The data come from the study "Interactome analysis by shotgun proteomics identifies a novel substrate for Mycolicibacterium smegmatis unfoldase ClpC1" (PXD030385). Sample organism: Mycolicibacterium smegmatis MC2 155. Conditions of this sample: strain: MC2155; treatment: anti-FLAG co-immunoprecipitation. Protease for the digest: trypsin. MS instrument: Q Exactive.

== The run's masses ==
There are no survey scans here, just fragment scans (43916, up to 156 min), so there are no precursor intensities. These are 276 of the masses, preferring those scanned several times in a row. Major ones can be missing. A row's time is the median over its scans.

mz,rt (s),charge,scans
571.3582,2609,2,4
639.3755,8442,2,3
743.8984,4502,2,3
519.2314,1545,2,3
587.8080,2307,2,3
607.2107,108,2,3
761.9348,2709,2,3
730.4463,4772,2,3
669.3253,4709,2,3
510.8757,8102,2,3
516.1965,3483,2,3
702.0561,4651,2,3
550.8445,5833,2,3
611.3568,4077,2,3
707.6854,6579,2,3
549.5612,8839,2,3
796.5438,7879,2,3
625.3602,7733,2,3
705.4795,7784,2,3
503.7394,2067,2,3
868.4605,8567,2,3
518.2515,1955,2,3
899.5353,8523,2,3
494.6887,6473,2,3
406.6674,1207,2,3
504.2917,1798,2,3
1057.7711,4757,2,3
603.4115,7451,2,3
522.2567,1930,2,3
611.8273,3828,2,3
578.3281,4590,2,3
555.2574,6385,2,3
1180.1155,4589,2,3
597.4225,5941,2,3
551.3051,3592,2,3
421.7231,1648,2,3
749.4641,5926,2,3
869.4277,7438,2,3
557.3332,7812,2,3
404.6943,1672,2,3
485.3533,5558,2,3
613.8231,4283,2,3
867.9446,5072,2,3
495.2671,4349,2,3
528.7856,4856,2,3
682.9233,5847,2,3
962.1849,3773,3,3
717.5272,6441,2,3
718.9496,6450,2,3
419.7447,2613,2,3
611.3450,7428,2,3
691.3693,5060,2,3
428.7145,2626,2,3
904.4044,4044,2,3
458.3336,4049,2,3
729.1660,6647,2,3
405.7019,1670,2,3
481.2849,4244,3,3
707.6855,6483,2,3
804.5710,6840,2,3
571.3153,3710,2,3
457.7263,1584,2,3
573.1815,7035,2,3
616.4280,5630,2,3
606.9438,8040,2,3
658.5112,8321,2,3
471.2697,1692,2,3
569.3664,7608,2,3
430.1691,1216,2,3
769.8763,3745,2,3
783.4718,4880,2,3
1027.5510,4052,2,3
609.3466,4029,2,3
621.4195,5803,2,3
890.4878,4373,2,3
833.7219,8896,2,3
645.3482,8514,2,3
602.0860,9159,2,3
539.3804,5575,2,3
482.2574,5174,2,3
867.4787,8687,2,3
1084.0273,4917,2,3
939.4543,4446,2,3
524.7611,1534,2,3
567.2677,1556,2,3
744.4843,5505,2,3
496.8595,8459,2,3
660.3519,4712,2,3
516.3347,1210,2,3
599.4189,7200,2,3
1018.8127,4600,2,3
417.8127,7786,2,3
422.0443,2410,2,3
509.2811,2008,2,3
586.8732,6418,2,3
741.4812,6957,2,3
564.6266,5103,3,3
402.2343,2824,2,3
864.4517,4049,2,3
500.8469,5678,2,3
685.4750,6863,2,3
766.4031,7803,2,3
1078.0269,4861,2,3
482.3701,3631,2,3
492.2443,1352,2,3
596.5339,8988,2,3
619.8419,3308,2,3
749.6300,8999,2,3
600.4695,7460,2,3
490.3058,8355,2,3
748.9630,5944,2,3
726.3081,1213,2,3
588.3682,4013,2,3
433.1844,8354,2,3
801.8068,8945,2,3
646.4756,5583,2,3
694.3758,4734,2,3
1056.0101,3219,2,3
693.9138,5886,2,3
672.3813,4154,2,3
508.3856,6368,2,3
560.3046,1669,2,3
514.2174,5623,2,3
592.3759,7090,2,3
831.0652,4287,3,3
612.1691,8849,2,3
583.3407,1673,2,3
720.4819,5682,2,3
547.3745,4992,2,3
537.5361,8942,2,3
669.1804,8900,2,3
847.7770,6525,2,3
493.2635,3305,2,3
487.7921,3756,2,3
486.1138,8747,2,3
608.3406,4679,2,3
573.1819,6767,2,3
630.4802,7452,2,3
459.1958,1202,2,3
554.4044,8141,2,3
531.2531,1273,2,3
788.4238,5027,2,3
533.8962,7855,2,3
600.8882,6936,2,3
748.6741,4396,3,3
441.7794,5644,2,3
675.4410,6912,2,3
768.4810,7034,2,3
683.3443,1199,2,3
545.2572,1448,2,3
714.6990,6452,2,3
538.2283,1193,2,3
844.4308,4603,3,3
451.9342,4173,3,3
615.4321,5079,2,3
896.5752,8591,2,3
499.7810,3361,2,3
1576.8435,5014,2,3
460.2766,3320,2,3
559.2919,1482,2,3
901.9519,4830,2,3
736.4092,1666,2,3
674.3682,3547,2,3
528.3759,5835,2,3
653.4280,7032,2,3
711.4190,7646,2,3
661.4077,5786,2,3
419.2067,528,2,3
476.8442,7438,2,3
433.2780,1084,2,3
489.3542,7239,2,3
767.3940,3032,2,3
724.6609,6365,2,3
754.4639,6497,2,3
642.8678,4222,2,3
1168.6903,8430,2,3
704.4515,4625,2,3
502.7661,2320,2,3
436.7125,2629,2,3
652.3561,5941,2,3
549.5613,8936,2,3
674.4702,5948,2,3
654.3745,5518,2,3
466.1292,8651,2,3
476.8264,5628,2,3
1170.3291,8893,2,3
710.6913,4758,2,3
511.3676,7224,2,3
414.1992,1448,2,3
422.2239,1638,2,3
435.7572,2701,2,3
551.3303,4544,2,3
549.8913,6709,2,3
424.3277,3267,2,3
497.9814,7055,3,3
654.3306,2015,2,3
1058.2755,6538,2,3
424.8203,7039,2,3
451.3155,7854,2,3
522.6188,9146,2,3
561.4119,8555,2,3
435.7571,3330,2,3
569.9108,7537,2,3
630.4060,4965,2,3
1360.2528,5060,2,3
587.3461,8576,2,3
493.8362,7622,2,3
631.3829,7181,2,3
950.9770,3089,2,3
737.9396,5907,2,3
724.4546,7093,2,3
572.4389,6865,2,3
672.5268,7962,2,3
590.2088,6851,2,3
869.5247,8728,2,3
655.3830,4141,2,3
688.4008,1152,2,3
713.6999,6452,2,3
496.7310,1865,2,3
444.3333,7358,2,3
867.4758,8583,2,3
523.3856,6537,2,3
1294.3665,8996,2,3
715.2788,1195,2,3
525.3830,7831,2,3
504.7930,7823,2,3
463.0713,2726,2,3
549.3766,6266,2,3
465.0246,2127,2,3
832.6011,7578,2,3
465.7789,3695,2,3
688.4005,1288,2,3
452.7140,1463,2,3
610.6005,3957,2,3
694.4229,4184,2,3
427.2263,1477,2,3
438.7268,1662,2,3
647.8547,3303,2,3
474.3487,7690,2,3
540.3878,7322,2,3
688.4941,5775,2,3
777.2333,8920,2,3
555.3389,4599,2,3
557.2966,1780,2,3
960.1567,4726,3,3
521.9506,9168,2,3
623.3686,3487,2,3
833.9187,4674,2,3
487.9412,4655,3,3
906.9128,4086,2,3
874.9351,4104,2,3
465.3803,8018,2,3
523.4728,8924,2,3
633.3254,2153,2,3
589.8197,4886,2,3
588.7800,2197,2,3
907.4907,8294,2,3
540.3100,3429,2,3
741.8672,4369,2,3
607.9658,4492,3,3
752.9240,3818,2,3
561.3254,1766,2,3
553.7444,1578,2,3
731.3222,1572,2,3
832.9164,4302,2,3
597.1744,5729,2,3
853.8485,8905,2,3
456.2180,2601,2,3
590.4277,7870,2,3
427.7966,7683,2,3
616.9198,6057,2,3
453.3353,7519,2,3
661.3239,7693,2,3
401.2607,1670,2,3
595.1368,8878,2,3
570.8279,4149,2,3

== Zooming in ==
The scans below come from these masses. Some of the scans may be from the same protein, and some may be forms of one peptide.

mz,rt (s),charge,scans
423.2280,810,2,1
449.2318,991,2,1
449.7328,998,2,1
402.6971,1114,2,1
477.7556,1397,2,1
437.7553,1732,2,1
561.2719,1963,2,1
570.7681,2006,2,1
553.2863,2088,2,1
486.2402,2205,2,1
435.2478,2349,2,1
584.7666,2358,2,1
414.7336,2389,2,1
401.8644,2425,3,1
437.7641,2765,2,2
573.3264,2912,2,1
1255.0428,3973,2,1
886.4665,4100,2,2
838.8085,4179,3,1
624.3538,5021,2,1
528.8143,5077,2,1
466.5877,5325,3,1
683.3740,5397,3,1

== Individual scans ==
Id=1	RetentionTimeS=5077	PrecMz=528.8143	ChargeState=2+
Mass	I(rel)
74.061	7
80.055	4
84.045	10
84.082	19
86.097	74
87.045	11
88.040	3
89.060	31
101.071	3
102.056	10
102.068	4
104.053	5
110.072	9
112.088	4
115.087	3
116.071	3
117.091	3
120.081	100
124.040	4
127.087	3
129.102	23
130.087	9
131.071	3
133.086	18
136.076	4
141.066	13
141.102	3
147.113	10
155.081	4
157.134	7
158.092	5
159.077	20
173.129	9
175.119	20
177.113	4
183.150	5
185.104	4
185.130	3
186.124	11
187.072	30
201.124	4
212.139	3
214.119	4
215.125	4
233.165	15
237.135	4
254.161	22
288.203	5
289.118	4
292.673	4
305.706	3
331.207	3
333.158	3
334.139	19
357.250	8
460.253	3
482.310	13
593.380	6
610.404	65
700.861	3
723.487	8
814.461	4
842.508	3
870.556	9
Interpretation: GEFIPRPIK
Posterior probability: 99%
Source protein: DNA-directed RNA polymerase subunit beta' (rpoC, A0QS66)
Assigned peaks: 84.045 is Imm-E-H2O; 84.082 is Imm-K-NH3; 86.097 is Imm-L/I; 102.056 is Imm-E; 112.088 is Imm-R-NH3; 120.081 is Imm-F; 129.102 is y1-H2O; 130.087 is y1-NH3; 147.113 is y1; 159.077 is a2; 187.072 is b2; 254.161 is int PR; 305.706 is y5^2+; 334.139 is b3; 357.250 is y3; 593.380 is y5-NH3; 610.404 is y5; 723.487 is y6; 870.556 is y7

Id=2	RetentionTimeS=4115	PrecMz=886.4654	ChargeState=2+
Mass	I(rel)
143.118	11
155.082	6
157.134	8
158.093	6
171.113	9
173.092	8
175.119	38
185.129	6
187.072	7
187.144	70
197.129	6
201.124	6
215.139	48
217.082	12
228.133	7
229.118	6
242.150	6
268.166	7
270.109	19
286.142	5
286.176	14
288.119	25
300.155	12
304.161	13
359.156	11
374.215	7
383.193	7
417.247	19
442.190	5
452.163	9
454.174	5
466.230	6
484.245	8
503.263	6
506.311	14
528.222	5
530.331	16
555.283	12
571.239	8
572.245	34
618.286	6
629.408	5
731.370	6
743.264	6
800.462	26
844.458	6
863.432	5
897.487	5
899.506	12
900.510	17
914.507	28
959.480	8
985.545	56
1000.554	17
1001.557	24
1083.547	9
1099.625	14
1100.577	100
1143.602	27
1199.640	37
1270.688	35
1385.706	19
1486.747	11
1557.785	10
Interpretation: TLATDAVDANGNVIIER
Posterior probability: 99%
Source protein: DNA-directed RNA polymerase subunit beta' (rpoC, A0QS66)
Assigned peaks: 143.118 is int AV-CO; 155.082 is int AT-H2O; 157.134 is int LA-CO; 158.093 is y1-NH3; 171.113 is int AV; 173.092 is int AT; 175.119 is y1; 185.129 is int LA; 187.072 is int DA; 187.144 is a2; 197.129 is b2-H2O; 215.139 is b2; 217.082 is int TD; 268.166 is b3-H2O; 270.109 is int ATD-H2O; 286.142 is int DAV; 286.176 is b3; 288.119 is int ATD; 304.161 is y2; 359.156 is int ATDA; 417.247 is y3; 484.245 is b5-H2O; 530.331 is y4; 555.283 is b6-H2O; 800.462 is y7; 897.487 is y8-NH3; 914.507 is y8; 985.545 is y9; 1083.547 is y10-NH3; 1100.577 is y10; 1199.640 is y11; 1270.688 is y12; 1385.706 is y13; 1486.747 is y14; 1557.785 is y15

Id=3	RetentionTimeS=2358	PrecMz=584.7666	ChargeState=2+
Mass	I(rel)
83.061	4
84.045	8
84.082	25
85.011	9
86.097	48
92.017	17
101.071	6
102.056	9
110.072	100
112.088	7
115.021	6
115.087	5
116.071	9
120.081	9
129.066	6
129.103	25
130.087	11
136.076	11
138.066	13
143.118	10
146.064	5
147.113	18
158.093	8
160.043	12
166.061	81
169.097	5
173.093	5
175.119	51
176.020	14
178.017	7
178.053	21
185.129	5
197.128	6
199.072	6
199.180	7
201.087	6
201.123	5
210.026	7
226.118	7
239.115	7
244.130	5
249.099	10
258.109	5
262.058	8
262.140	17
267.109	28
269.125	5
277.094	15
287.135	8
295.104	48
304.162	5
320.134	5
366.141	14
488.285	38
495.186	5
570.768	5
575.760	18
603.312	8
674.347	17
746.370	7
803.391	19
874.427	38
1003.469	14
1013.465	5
Interpretation: [Formyl]-HEAEADAIER
Posterior probability: 90%
Source protein: DNA-directed RNA polymerase subunit beta' (rpoC, A0QS66)
Assigned peaks: 84.045 is Imm-E-H2O; 86.097 is Imm-L/I; 102.056 is Imm-E; 110.072 is Imm-H; 112.088 is Imm-R-NH3; 138.066 is a1; 158.093 is y1-NH3; 166.061 is b1; 173.093 is int EA-CO; 175.119 is y1; 185.129 is int AI; 201.087 is int EA; 258.109 is int ADA; 267.109 is a2; 277.094 is b2-H2O; 287.135 is y2-NH3; 295.104 is b2; 304.162 is y2; 366.141 is b3; 488.285 is y4; 495.186 is b4; 575.760 is p-H2O^2+; 603.312 is y5; 674.347 is y6; 803.391 is y7; 874.427 is y8; 1003.469 is y9

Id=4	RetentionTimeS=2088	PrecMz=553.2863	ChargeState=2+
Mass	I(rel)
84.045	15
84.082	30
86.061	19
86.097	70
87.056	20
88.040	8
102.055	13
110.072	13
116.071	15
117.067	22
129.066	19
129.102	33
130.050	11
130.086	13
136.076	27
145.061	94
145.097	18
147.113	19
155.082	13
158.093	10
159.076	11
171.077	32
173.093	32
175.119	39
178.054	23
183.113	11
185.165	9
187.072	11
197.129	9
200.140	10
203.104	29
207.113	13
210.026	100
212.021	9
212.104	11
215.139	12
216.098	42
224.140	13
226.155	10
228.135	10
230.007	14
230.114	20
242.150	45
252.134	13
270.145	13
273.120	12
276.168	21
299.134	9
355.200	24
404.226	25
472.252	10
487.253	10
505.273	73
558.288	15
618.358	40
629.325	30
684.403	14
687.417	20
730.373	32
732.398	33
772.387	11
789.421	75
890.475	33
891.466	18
Interpretation: SGATGNLTQTR
Posterior probability: 99%
Source protein: DNA-directed RNA polymerase subunit beta' (rpoC, A0QS66)
Assigned peaks: 84.045 is Imm-Q-NH3; 86.097 is Imm-L/I; 87.056 is Imm-N; 117.067 is a2; 145.061 is b2; 158.093 is y1-NH3; 175.119 is y1; 212.104 is int GAT-H2O; 216.098 is b3; 230.114 is int GAT; 273.120 is int TGN; 276.168 is y2; 299.134 is b4-H2O; 404.226 is y3; 472.252 is y9-H2O^2+; 505.273 is y4; 618.358 is y5; 732.398 is y6; 789.421 is y7; 890.475 is y8

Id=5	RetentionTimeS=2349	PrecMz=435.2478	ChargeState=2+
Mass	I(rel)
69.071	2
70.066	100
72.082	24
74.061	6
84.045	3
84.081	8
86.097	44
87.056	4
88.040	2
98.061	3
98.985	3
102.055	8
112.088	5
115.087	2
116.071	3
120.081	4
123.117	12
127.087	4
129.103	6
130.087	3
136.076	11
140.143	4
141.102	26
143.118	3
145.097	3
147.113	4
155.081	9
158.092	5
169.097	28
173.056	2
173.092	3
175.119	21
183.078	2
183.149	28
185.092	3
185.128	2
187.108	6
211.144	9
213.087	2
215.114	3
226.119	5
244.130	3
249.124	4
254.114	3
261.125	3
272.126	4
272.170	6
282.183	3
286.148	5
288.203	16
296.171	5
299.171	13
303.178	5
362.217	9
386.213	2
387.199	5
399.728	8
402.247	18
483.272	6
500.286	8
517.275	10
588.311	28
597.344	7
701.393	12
Interpretation: APIADVAGR
Posterior probability: 99%
Source protein: DNA-directed RNA polymerase subunit beta' (rpoC, A0QS66)
Assigned peaks: 70.066 is Imm-P; 72.082 is Imm-V; 86.097 is Imm-L/I; 88.040 is Imm-D; 112.088 is Imm-R-NH3; 141.102 is a2; 158.092 is y1-NH3; 169.097 is b2; 175.119 is y1; 183.149 is int PI-CO; 185.128 is int IA; 211.144 is int PI; 215.114 is y2-NH3; 282.183 is b3; 286.148 is y3-NH3; 303.178 is y3; 399.728 is y8^2+; 402.247 is y4; 517.275 is y5; 588.311 is y6; 701.393 is y7

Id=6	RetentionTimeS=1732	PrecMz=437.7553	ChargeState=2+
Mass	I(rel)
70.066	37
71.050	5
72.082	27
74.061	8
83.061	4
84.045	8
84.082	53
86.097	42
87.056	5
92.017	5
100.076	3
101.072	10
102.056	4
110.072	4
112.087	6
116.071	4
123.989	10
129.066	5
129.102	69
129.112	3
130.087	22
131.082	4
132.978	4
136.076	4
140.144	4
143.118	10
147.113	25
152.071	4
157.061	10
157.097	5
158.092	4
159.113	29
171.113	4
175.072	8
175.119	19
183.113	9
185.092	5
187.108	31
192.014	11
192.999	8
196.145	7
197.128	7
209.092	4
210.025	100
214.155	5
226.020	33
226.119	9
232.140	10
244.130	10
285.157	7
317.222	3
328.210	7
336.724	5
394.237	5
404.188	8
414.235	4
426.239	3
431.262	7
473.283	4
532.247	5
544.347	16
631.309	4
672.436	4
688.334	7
Interpretation: SDKLNGLK
Posterior probability: 99%
Source protein: DNA-directed RNA polymerase subunit beta' (rpoC, A0QS66)
Assigned peaks: 84.082 is Imm-K-NH3; 86.097 is Imm-L/I; 87.056 is Imm-N; 129.102 is y1-H2O; 130.087 is y1-NH3; 147.113 is y1; 175.072 is a2; 317.222 is y3; 328.210 is y6-NH3^2+; 336.724 is y6^2+; 394.237 is y7^2+; 414.235 is y4-NH3; 426.239 is b4-H2O; 431.262 is y4; 544.347 is y5; 672.436 is y6
Probable co-eluting peptide: SVGVQGDGR [z=2] - 175.119 is y1; 187.108 is b2; 232.140 is y2; 244.130 is b3; 404.188 is y4; 532.247 is y5; 688.334 is y7

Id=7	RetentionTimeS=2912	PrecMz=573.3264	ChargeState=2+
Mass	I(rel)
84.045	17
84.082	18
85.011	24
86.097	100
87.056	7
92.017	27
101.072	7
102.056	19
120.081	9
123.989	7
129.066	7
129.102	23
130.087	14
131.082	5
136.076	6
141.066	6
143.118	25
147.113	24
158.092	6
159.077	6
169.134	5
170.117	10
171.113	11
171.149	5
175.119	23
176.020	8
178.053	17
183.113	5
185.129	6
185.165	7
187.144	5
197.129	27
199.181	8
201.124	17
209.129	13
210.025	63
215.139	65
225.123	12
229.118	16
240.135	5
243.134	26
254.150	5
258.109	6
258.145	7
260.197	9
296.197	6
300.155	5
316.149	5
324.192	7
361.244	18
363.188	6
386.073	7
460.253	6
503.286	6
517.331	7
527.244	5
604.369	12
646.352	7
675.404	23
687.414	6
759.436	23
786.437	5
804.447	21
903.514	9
Interpretation: ELVEASGVTLK
Posterior probability: 99%
Source protein: Iron-sulfur-binding reductase (MSMEI_0673, I7FE09)
Assigned peaks: 84.045 is Imm-E-H2O; 84.082 is Imm-K-NH3; 86.097 is Imm-L/I; 102.056 is a1; 129.102 is y1-H2O; 130.087 is y1-NH3; 131.082 is int AS-CO; 141.066 is int AS-H2O; 147.113 is y1; 159.077 is int AS; 183.113 is int VT-H2O; 201.124 is int VT; 215.139 is a2; 225.123 is b2-H2O; 229.118 is int VE; 240.135 is int GVT-H2O; 243.134 is b2; 258.145 is int GVT; 260.197 is y2; 300.155 is int VEA; 324.192 is b3-H2O; 361.244 is y3; 517.331 is y5; 604.369 is y6; 675.404 is y7; 786.437 is y8-H2O; 804.447 is y8; 903.514 is y9

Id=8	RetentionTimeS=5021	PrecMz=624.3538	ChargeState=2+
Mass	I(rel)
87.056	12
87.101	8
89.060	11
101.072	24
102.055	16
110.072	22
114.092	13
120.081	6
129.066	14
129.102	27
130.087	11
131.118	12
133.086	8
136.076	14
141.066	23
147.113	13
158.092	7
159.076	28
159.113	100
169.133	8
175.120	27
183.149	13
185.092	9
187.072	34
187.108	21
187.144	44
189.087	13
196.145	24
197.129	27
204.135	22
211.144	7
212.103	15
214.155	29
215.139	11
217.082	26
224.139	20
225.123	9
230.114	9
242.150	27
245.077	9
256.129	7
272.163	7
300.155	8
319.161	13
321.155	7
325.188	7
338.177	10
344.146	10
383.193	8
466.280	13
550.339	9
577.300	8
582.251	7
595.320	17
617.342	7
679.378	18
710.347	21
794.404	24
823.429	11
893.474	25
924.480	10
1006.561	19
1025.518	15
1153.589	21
Interpretation: QLIVDEVLYR
Posterior probability: 99%
Source protein: DNA-directed RNA polymerase subunit beta' (rpoC, A0QS66)
Assigned peaks: 101.072 is a1; 102.055 is Imm-E; 136.076 is Imm-Y; 158.092 is y1-NH3; 175.120 is y1; 214.155 is a2; 224.139 is b2-H2O; 225.123 is b2-NH3; 242.150 is b2; 321.155 is y2-NH3; 344.146 is int VDE; 550.339 is y4; 679.378 is y5; 794.404 is y6; 893.474 is y7; 1006.561 is y8

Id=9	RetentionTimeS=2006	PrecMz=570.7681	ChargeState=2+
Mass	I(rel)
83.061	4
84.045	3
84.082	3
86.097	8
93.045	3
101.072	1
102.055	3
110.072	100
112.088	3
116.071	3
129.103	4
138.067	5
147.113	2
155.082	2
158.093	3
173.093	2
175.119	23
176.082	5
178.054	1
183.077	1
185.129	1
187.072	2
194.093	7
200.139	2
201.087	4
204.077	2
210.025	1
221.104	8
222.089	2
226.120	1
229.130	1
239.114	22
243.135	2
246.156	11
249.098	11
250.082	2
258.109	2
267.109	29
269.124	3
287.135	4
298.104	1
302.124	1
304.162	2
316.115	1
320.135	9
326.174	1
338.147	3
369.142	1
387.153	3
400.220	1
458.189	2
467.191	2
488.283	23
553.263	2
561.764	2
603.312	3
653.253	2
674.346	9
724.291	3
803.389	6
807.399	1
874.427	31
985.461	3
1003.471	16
Compared with scan 3, the neutral mass is about 28.00 Da lighter. The peaks in common include that scan's y1, y2, y4, y5, y6, y7, y8 and y9. Shifted by that mass: scan 3's b2 to 267.109, b3 to 338.147, b4 to 467.191.
Interpretation: HEAEADAIER
Posterior probability: 99%
Source protein: DNA-directed RNA polymerase subunit beta' (rpoC, A0QS66)
Assigned peaks: 84.045 is Imm-E-H2O; 86.097 is Imm-L/I; 102.055 is Imm-E; 110.072 is Imm-H; 112.088 is Imm-R-NH3; 158.093 is y1-NH3; 173.093 is int EA-CO; 175.119 is y1; 183.077 is int EA-H2O; 185.129 is int AI; 187.072 is int AD; 201.087 is int EA; 239.114 is a2; 243.135 is int IE; 249.098 is b2-H2O; 258.109 is int ADA; 267.109 is b2; 287.135 is y2-NH3; 298.104 is int EAD-H2O; 304.162 is y2; 316.115 is int EAD; 320.135 is b3-H2O; 338.147 is b3; 387.153 is int AEAD; 400.220 is y3-NH3; 467.191 is b4; 488.283 is y4; 561.764 is p-H2O^2+; 603.312 is y5; 653.253 is b6; 674.346 is y6; 724.291 is b7; 803.389 is y7; 874.427 is y8; 985.461 is y9-H2O; 1003.471 is y9

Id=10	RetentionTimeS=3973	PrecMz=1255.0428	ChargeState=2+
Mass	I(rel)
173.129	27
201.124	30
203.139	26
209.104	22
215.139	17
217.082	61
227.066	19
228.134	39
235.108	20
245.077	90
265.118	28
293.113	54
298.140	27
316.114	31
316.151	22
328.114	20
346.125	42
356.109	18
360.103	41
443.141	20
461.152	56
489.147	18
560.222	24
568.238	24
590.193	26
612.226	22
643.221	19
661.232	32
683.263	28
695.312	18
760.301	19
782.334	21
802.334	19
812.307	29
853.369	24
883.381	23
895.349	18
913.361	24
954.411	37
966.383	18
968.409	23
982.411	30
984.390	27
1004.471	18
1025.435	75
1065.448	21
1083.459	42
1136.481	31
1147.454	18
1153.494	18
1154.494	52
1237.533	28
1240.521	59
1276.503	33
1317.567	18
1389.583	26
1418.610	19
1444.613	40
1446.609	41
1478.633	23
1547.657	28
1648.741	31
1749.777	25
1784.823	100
Interpretation: VTDEDEATGIDETEHAETAYELA
Posterior probability: 90%
Source protein: Ammonium transporter (amt, I7FZZ8)
Assigned peaks: 173.129 is a2; 201.124 is b2; 203.139 is y2; 298.140 is b3-H2O; 316.151 is b3; 560.222 is b5; 760.301 is b7; 1004.471 is y9; 1478.633 is y13; 1648.741 is y15; 1749.777 is y16

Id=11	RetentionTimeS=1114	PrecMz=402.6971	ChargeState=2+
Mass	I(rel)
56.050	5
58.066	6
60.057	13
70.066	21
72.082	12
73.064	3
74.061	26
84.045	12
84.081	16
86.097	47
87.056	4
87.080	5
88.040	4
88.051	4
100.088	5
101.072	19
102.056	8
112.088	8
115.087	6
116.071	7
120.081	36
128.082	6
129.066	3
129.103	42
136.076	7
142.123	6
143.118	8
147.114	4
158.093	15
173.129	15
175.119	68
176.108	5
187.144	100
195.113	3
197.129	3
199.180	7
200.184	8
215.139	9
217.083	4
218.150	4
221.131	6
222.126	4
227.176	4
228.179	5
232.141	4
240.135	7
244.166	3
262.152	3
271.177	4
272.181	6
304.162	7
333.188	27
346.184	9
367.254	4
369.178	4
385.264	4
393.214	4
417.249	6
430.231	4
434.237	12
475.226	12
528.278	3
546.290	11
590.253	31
Interpretation: TLDENGR
Posterior probability: 98%
Source protein: Iron-sulfur-binding reductase (MSMEI_0673, I7FE09)
Assigned peaks: 74.061 is a1; 84.045 is Imm-E-H2O; 86.097 is Imm-L/I; 87.056 is Imm-N; 88.040 is Imm-D; 102.056 is Imm-E; 112.088 is Imm-R-NH3; 158.093 is y1-NH3; 175.119 is y1; 187.144 is a2; 197.129 is b2-H2O; 215.139 is b2; 232.141 is y2; 346.184 is y3; 475.226 is y4; 590.253 is y5

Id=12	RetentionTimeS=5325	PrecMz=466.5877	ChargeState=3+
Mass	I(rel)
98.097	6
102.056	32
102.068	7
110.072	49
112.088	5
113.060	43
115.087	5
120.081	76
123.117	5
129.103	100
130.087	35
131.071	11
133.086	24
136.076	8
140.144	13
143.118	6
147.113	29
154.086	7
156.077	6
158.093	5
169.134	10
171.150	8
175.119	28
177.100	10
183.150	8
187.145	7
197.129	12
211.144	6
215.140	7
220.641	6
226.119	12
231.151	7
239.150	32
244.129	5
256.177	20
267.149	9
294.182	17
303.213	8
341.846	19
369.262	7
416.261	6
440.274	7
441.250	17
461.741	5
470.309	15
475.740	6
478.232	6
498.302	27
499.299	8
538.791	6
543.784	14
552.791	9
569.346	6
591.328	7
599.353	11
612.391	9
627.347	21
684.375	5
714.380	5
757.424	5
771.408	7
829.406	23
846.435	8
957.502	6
Interpretation: VRLEESDKFFK
Posterior probability: 99%
Source protein: DNA-directed RNA polymerase subunit beta' (rpoC, A0QS66)
Assigned peaks: 102.056 is Imm-E; 112.088 is Imm-R-NH3; 120.081 is Imm-F; 129.103 is y1-H2O; 130.087 is y1-NH3; 147.113 is y1; 239.150 is b2-NH3; 256.177 is b2; 294.182 is y2; 369.262 is b3; 441.250 is y3; 470.309 is a4; 478.232 is int SDKF; 498.302 is b4; 543.784 is b9-H2O^2+; 552.791 is b9^2+; 569.346 is y4; 599.353 is a5; 627.347 is b5; 684.375 is y5; 714.380 is b6; 771.408 is y6; 829.406 is b7; 957.502 is b8

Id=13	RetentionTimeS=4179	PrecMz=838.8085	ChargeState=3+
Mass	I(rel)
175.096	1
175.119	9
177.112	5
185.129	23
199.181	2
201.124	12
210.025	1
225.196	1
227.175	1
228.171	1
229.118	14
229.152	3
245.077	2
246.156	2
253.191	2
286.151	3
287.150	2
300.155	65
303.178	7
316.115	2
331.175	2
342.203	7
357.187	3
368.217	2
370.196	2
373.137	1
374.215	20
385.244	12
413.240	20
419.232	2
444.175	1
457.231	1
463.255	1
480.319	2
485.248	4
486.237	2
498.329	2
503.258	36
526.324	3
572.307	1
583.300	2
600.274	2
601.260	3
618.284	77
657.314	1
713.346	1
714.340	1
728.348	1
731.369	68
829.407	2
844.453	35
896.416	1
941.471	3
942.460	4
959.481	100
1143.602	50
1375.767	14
Interpretation: unassigned

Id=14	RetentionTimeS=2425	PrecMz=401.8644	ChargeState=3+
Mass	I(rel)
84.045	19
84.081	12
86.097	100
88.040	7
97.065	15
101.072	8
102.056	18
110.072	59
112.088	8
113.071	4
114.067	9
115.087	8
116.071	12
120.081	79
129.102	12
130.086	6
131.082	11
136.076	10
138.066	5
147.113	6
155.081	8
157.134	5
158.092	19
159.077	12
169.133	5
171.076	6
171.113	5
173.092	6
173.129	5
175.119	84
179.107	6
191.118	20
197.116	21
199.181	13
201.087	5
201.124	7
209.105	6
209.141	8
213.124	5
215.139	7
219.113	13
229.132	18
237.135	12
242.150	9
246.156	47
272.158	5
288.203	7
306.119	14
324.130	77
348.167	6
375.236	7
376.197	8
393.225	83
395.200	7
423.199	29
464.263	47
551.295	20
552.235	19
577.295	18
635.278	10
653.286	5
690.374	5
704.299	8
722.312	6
Interpretation: DAHVETSAFAR
Posterior probability: 99%
Source protein: DNA-directed RNA polymerase subunit beta' (rpoC, A0QS66)
Assigned peaks: 84.045 is Imm-E-H2O; 88.040 is a1; 102.056 is Imm-E; 110.072 is Imm-H; 112.088 is Imm-R-NH3; 120.081 is Imm-F; 158.092 is y1-NH3; 159.077 is a2; 175.119 is y1; 191.118 is int AF-CO; 197.116 is y3^2+; 209.105 is int AH; 209.141 is int HV-CO; 219.113 is int AF; 229.132 is y2-NH3; 237.135 is int HV; 246.156 is y2; 306.119 is b3-H2O; 324.130 is b3; 376.197 is y3-NH3; 393.225 is y3; 423.199 is b4; 464.263 is y4; 551.295 is y5; 635.278 is b6-H2O; 653.286 is b6; 722.312 is b7-H2O

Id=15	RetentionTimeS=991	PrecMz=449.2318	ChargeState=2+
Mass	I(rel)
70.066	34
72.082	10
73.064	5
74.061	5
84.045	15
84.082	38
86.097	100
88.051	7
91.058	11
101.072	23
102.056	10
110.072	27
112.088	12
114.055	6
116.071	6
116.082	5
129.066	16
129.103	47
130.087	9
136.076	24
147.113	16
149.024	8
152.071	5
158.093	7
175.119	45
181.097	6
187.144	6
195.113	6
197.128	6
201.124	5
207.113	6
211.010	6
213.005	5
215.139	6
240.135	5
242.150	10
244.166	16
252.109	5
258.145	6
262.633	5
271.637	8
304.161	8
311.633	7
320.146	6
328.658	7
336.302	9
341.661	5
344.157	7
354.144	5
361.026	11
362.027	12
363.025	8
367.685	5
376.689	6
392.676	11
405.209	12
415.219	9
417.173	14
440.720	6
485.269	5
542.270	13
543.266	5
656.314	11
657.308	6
Interpretation: GALNHTER
Posterior probability: 99%
Source protein: DNA-directed RNA polymerase subunit beta' (rpoC, A0QS66)
Assigned peaks: 74.061 is Imm-T; 84.045 is Imm-E-H2O; 86.097 is Imm-L/I; 101.072 is a2; 102.056 is Imm-E; 110.072 is Imm-H; 112.088 is Imm-R-NH3; 129.066 is b2; 158.093 is y1-NH3; 175.119 is y1; 242.150 is b3; 262.633 is y4-H2O^2+; 271.637 is y4^2+; 304.161 is y2; 320.146 is y5-NH3^2+; 328.658 is y5^2+; 376.689 is y6-NH3^2+; 405.209 is y3; 440.720 is p-NH3^2+; 542.270 is y4; 656.314 is y5

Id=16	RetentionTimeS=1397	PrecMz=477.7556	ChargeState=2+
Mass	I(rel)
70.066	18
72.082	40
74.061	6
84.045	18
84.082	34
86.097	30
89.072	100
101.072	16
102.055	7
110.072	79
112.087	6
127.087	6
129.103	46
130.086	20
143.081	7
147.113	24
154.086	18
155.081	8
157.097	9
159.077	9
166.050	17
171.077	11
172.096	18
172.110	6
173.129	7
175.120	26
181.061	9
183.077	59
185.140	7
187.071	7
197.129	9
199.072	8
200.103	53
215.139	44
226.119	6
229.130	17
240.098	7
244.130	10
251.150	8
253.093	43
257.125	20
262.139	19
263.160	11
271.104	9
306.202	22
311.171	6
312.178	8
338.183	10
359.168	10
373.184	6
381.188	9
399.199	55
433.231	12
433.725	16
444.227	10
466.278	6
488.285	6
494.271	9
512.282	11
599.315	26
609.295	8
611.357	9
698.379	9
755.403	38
Interpretation: AQGVSIHDK
Posterior probability: 99%
Source protein: DNA-directed RNA polymerase subunit beta' (rpoC, A0QS66)
Assigned peaks: 72.082 is Imm-V; 84.045 is Imm-Q-NH3; 84.082 is Imm-K-NH3; 86.097 is Imm-L/I; 101.072 is Imm-Q; 110.072 is Imm-H; 129.103 is y1-H2O; 130.086 is y1-NH3; 147.113 is y1; 157.097 is int GV; 172.110 is a2; 183.077 is b2-NH3; 200.103 is b2; 229.130 is a3; 240.098 is b3-NH3; 244.130 is y2-H2O; 251.150 is int IH; 253.093 is int HD; 257.125 is b3; 262.139 is y2; 338.183 is b4-H2O; 381.188 is y3-H2O; 399.199 is y3; 433.231 is y8-H2O^2+; 433.725 is y8-NH3^2+; 494.271 is y4-H2O; 512.282 is y4; 599.315 is y5; 698.379 is y6; 755.403 is y7

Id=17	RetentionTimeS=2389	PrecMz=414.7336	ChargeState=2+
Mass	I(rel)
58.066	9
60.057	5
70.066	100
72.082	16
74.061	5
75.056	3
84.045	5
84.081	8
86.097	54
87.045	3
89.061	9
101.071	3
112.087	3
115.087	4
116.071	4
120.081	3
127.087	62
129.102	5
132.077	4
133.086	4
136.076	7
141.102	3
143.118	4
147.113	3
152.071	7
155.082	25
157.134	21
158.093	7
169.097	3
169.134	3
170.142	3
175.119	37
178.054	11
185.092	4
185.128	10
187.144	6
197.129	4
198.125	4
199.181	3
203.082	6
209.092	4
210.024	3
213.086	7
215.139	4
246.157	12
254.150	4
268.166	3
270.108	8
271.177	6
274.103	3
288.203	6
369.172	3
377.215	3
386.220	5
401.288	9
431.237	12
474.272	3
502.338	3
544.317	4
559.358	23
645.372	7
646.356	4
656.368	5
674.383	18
Interpretation: GPDGTLIR
Posterior probability: 99%
Source protein: DNA-directed RNA polymerase subunit beta' (rpoC, A0QS66)
Assigned peaks: 70.066 is Imm-P; 74.061 is Imm-T; 86.097 is Imm-L/I; 112.087 is Imm-R-NH3; 127.087 is a2; 155.082 is b2; 158.093 is y1-NH3; 175.119 is y1; 185.092 is int PD-CO; 187.144 is int TL-CO; 197.129 is int TL-H2O; 213.086 is int PD; 215.139 is int TL; 270.108 is b3; 271.177 is y2-NH3; 274.103 is int DGT; 288.203 is y2; 377.215 is y7-H2O^2+; 386.220 is y7^2+; 401.288 is y3; 502.338 is y4; 559.358 is y5; 656.368 is y6-H2O; 674.383 is y6

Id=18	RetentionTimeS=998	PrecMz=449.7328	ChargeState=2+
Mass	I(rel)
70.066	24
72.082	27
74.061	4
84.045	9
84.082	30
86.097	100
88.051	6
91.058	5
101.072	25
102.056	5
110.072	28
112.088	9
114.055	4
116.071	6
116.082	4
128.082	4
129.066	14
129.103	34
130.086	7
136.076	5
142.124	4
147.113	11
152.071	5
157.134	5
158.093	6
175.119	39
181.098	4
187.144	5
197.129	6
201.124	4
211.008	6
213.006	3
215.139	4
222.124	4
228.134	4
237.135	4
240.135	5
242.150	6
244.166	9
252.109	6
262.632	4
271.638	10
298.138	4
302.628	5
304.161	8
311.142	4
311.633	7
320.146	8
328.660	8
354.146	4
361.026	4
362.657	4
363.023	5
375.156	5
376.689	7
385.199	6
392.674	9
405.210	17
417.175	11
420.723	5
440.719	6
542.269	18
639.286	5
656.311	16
Interpretation: GALNHTER picked at isotope +1
Posterior probability: 99%
Source protein: DNA-directed RNA polymerase subunit beta' (rpoC, A0QS66)
Assigned peaks: 74.061 is Imm-T; 84.045 is Imm-E-H2O; 86.097 is Imm-L/I; 101.072 is a2; 102.056 is Imm-E; 110.072 is Imm-H; 112.088 is Imm-R-NH3; 129.066 is b2; 158.093 is y1-NH3; 175.119 is y1; 228.134 is int LN; 242.150 is b3; 252.109 is int NH; 262.632 is y4-H2O^2+; 271.638 is y4^2+; 304.161 is y2; 320.146 is y5-NH3^2+; 328.660 is y5^2+; 376.689 is y6-NH3^2+; 385.199 is y6^2+; 405.210 is y3; 420.723 is y7^2+; 440.719 is p-NH3^2+; 542.269 is y4; 639.286 is y5-NH3; 656.311 is y5

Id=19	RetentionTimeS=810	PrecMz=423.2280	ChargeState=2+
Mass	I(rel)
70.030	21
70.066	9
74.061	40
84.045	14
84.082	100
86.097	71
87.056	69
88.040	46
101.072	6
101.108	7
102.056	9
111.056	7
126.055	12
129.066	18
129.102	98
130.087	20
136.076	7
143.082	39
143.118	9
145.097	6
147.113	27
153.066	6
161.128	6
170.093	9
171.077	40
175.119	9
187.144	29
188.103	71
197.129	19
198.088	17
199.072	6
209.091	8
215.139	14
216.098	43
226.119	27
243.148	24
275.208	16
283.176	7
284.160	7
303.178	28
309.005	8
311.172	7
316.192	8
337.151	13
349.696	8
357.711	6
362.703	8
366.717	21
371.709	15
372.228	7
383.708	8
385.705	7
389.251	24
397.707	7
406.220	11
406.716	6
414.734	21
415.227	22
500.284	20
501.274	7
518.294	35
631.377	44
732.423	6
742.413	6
Interpretation: KAVEDQR
Posterior probability: 85%
Source protein: DNA-directed RNA polymerase subunit beta' (rpoC, A0QS66)
Assigned peaks: 84.045 is Imm-E-H2O; 84.082 is Imm-K-NH3; 88.040 is Imm-D; 101.072 is Imm-Q; 101.108 is a1; 102.056 is Imm-E; 175.119 is y1; 303.178 is y2
Probable co-eluting peptide: NTLENKK [z=2] - 147.113 is y1; 216.098 is b2; 275.208 is y2; 389.251 is y3; 518.294 is y4; 631.377 is y5; 732.423 is y6

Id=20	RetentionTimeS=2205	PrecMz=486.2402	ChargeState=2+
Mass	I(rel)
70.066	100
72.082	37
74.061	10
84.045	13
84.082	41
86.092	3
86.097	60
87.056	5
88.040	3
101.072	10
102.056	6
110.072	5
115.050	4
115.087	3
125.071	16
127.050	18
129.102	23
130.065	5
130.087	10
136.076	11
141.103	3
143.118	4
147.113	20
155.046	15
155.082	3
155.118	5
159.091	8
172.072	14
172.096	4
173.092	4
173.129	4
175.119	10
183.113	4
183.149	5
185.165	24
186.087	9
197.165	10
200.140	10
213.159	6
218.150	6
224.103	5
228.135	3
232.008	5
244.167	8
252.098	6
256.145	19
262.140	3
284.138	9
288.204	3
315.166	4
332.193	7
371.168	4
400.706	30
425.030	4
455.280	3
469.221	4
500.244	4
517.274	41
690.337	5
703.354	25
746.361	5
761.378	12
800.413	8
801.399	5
Interpretation: GNPWGQNAK
Posterior probability: 99%
Source protein: Iron-sulfur-binding reductase (MSMEI_0673, I7FE09)
Assigned peaks: 70.066 is Imm-P; 84.045 is Imm-Q-NH3; 84.082 is Imm-K-NH3; 87.056 is Imm-N; 101.072 is Imm-Q; 129.102 is y1-H2O; 130.087 is y1-NH3; 147.113 is y1; 155.046 is b2-NH3; 159.091 is Imm-W; 172.072 is b2; 200.140 is y2-H2O; 218.150 is y2; 252.098 is b3-NH3; 315.166 is y3-NH3; 332.193 is y3; 371.168 is int GQNA; 400.706 is y7^2+; 469.221 is int PWGQ; 500.244 is y5-NH3; 517.274 is y5; 703.354 is y6; 800.413 is y7

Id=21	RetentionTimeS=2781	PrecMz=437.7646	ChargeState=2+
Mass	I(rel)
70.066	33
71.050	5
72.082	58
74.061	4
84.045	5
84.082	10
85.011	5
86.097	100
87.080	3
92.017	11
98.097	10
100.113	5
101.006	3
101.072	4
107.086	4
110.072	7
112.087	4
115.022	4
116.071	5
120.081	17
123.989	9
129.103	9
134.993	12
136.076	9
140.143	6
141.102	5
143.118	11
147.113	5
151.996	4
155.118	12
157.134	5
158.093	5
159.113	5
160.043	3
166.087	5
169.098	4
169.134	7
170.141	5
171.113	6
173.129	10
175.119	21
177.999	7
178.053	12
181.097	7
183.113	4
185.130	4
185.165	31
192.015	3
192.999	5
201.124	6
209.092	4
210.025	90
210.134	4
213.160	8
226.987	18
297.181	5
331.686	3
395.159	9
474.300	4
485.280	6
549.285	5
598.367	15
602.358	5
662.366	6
Interpretation: LVIM[Oxidation]NLR
Posterior probability: 90%
Source protein: Iron-sulfur-binding reductase (MSMEI_0673, I7FE09)
Assigned peaks: 72.082 is Imm-V; 86.097 is Imm-L/I; 112.087 is Imm-R-NH3; 158.093 is y1-NH3; 175.119 is y1; 185.165 is a2; 213.160 is b2; 331.686 is y5^2+; 485.280 is y4-CH4SO; 549.285 is y4; 598.367 is y5-CH4SO; 662.366 is y5

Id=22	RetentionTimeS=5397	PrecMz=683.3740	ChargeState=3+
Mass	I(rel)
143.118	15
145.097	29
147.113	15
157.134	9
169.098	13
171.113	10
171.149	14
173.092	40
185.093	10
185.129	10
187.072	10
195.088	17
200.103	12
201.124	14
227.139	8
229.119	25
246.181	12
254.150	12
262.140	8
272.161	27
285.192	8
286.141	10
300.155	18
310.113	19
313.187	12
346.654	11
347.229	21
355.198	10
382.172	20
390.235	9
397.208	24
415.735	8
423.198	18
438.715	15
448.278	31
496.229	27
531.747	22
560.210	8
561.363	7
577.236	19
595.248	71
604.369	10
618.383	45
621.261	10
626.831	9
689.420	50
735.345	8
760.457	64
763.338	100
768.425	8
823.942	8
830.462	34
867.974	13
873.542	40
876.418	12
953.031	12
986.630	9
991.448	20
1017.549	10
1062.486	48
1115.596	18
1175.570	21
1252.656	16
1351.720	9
Interpretation: GHDLGDPAIDALLAAGITTVK
Posterior probability: 99%
Source protein: DNA-directed RNA polymerase subunit beta' (rpoC, A0QS66)
Assigned peaks: 143.118 is int LG-CO; 147.113 is y1; 157.134 is int AI-CO; 169.098 is int PA; 171.113 is int LG; 185.129 is int AI; 187.072 is int DA; 195.088 is b2; 200.103 is int AAG; 201.124 is int TV; 229.119 is int DL; 246.181 is y2; 254.150 is int GIT-H2O; 272.161 is int GIT; 286.141 is int DLG; 300.155 is int AID; 310.113 is b3; 313.187 is int LAAG; 346.654 is b7^2+; 347.229 is y3; 382.172 is b8^2+; 397.208 is int DPAI; 423.198 is b4; 438.715 is b9^2+; 448.278 is y4; 496.229 is b10^2+; 531.747 is b11^2+; 561.363 is y5; 577.236 is b6-H2O; 595.248 is b6; 618.383 is y6; 689.420 is y7; 735.345 is a8; 760.457 is y8; 763.338 is b8; 873.542 is y9; 876.418 is b9; 986.630 is y10; 991.448 is b10; 1062.486 is b11; 1175.570 is b12

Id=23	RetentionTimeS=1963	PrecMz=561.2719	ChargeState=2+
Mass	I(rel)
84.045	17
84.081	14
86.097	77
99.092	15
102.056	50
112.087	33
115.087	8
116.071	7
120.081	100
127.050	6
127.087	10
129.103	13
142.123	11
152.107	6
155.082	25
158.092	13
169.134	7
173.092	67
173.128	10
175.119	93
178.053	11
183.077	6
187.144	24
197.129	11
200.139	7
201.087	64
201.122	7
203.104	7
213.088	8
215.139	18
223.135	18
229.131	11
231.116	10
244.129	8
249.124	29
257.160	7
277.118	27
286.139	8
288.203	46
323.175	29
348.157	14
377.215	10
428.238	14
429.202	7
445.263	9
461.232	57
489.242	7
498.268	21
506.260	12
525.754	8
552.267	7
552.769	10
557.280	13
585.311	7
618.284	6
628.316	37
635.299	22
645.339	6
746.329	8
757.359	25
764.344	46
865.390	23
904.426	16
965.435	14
Interpretation: AEFEAENRR
Posterior probability: 99%
Source protein: DNA-directed RNA polymerase subunit beta' (rpoC, A0QS66)
Assigned peaks: 84.045 is Imm-E-H2O; 102.056 is Imm-E; 112.087 is Imm-R-NH3; 120.081 is Imm-F; 158.092 is y1-NH3; 173.092 is a2; 175.119 is y1; 183.077 is b2-H2O; 201.087 is b2; 249.124 is int EF-CO; 277.118 is int EF; 323.175 is y5^2+; 348.157 is b3; 428.238 is y3-NH3; 445.263 is y3; 461.232 is y7^2+; 525.754 is y8^2+; 552.267 is p-H2O^2+; 557.280 is y4-NH3; 628.316 is y5-NH3; 645.339 is y5; 757.359 is y6-NH3; 904.426 is y7-NH3

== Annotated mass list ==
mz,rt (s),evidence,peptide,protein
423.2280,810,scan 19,KAVEDQR,rpoC
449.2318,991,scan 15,GALNHTER,rpoC
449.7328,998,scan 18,GALNHTER picked at isotope +1,rpoC
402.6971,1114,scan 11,TLDENGR,Iron-sulfur-binding reductase (I7FE09)
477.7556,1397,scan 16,AQGVSIHDK,rpoC
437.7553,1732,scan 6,SDKLNGLK,rpoC
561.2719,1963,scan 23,AEFEAENRR,rpoC
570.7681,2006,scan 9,HEAEADAIER,rpoC
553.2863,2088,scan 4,SGATGNLTQTR,rpoC
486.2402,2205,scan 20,GNPWGQNAK,Iron-sulfur-binding reductase (I7FE09)
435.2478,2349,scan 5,APIADVAGR,rpoC
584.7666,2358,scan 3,[Formyl]-HEAEADAIER,rpoC
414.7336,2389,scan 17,GPDGTLIR,rpoC
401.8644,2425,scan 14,DAHVETSAFAR,rpoC
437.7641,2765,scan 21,LVIM[Oxidation]NLR,Iron-sulfur-binding reductase (I7FE09)
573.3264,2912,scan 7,ELVEASGVTLK,Iron-sulfur-binding reductase (I7FE09)
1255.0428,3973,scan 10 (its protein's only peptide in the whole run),VTDEDEATGIDETEHAETAYELA,amt (rests on one peptide)
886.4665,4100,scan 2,TLATDAVDANGNVIIER,rpoC
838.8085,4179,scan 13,no label,-
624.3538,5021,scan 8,QLIVDEVLYR,rpoC
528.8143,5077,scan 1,GEFIPRPIK,rpoC
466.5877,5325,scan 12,VRLEESDKFFK,rpoC
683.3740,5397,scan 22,GHDLGDPAIDALLAAGITTVK,rpoC

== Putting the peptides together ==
- Scans 1, 2, 3, 4, 5, 6, 8, 9, 12, 14, 15, 16, 17, 18, 19, 22 and 23: 15 peptides of DNA-directed RNA polymerase subunit beta' (rpoC, A0QS66). These scans cover residues 160-166, 233-242, 748-757, 762-769, 804-814, 828-836, 904-960, 1045-1064, 1145-1153, 1185-1193 and 1243-1250 of its 1317 residues.
- Scans 7, 11, 20 and 21: 4 peptides of Iron-sulfur-binding reductase (MSMEI_0673, I7FE09). These scans cover residues 41-47, 324-330, 461-469 and 651-661 of its 1042 residues.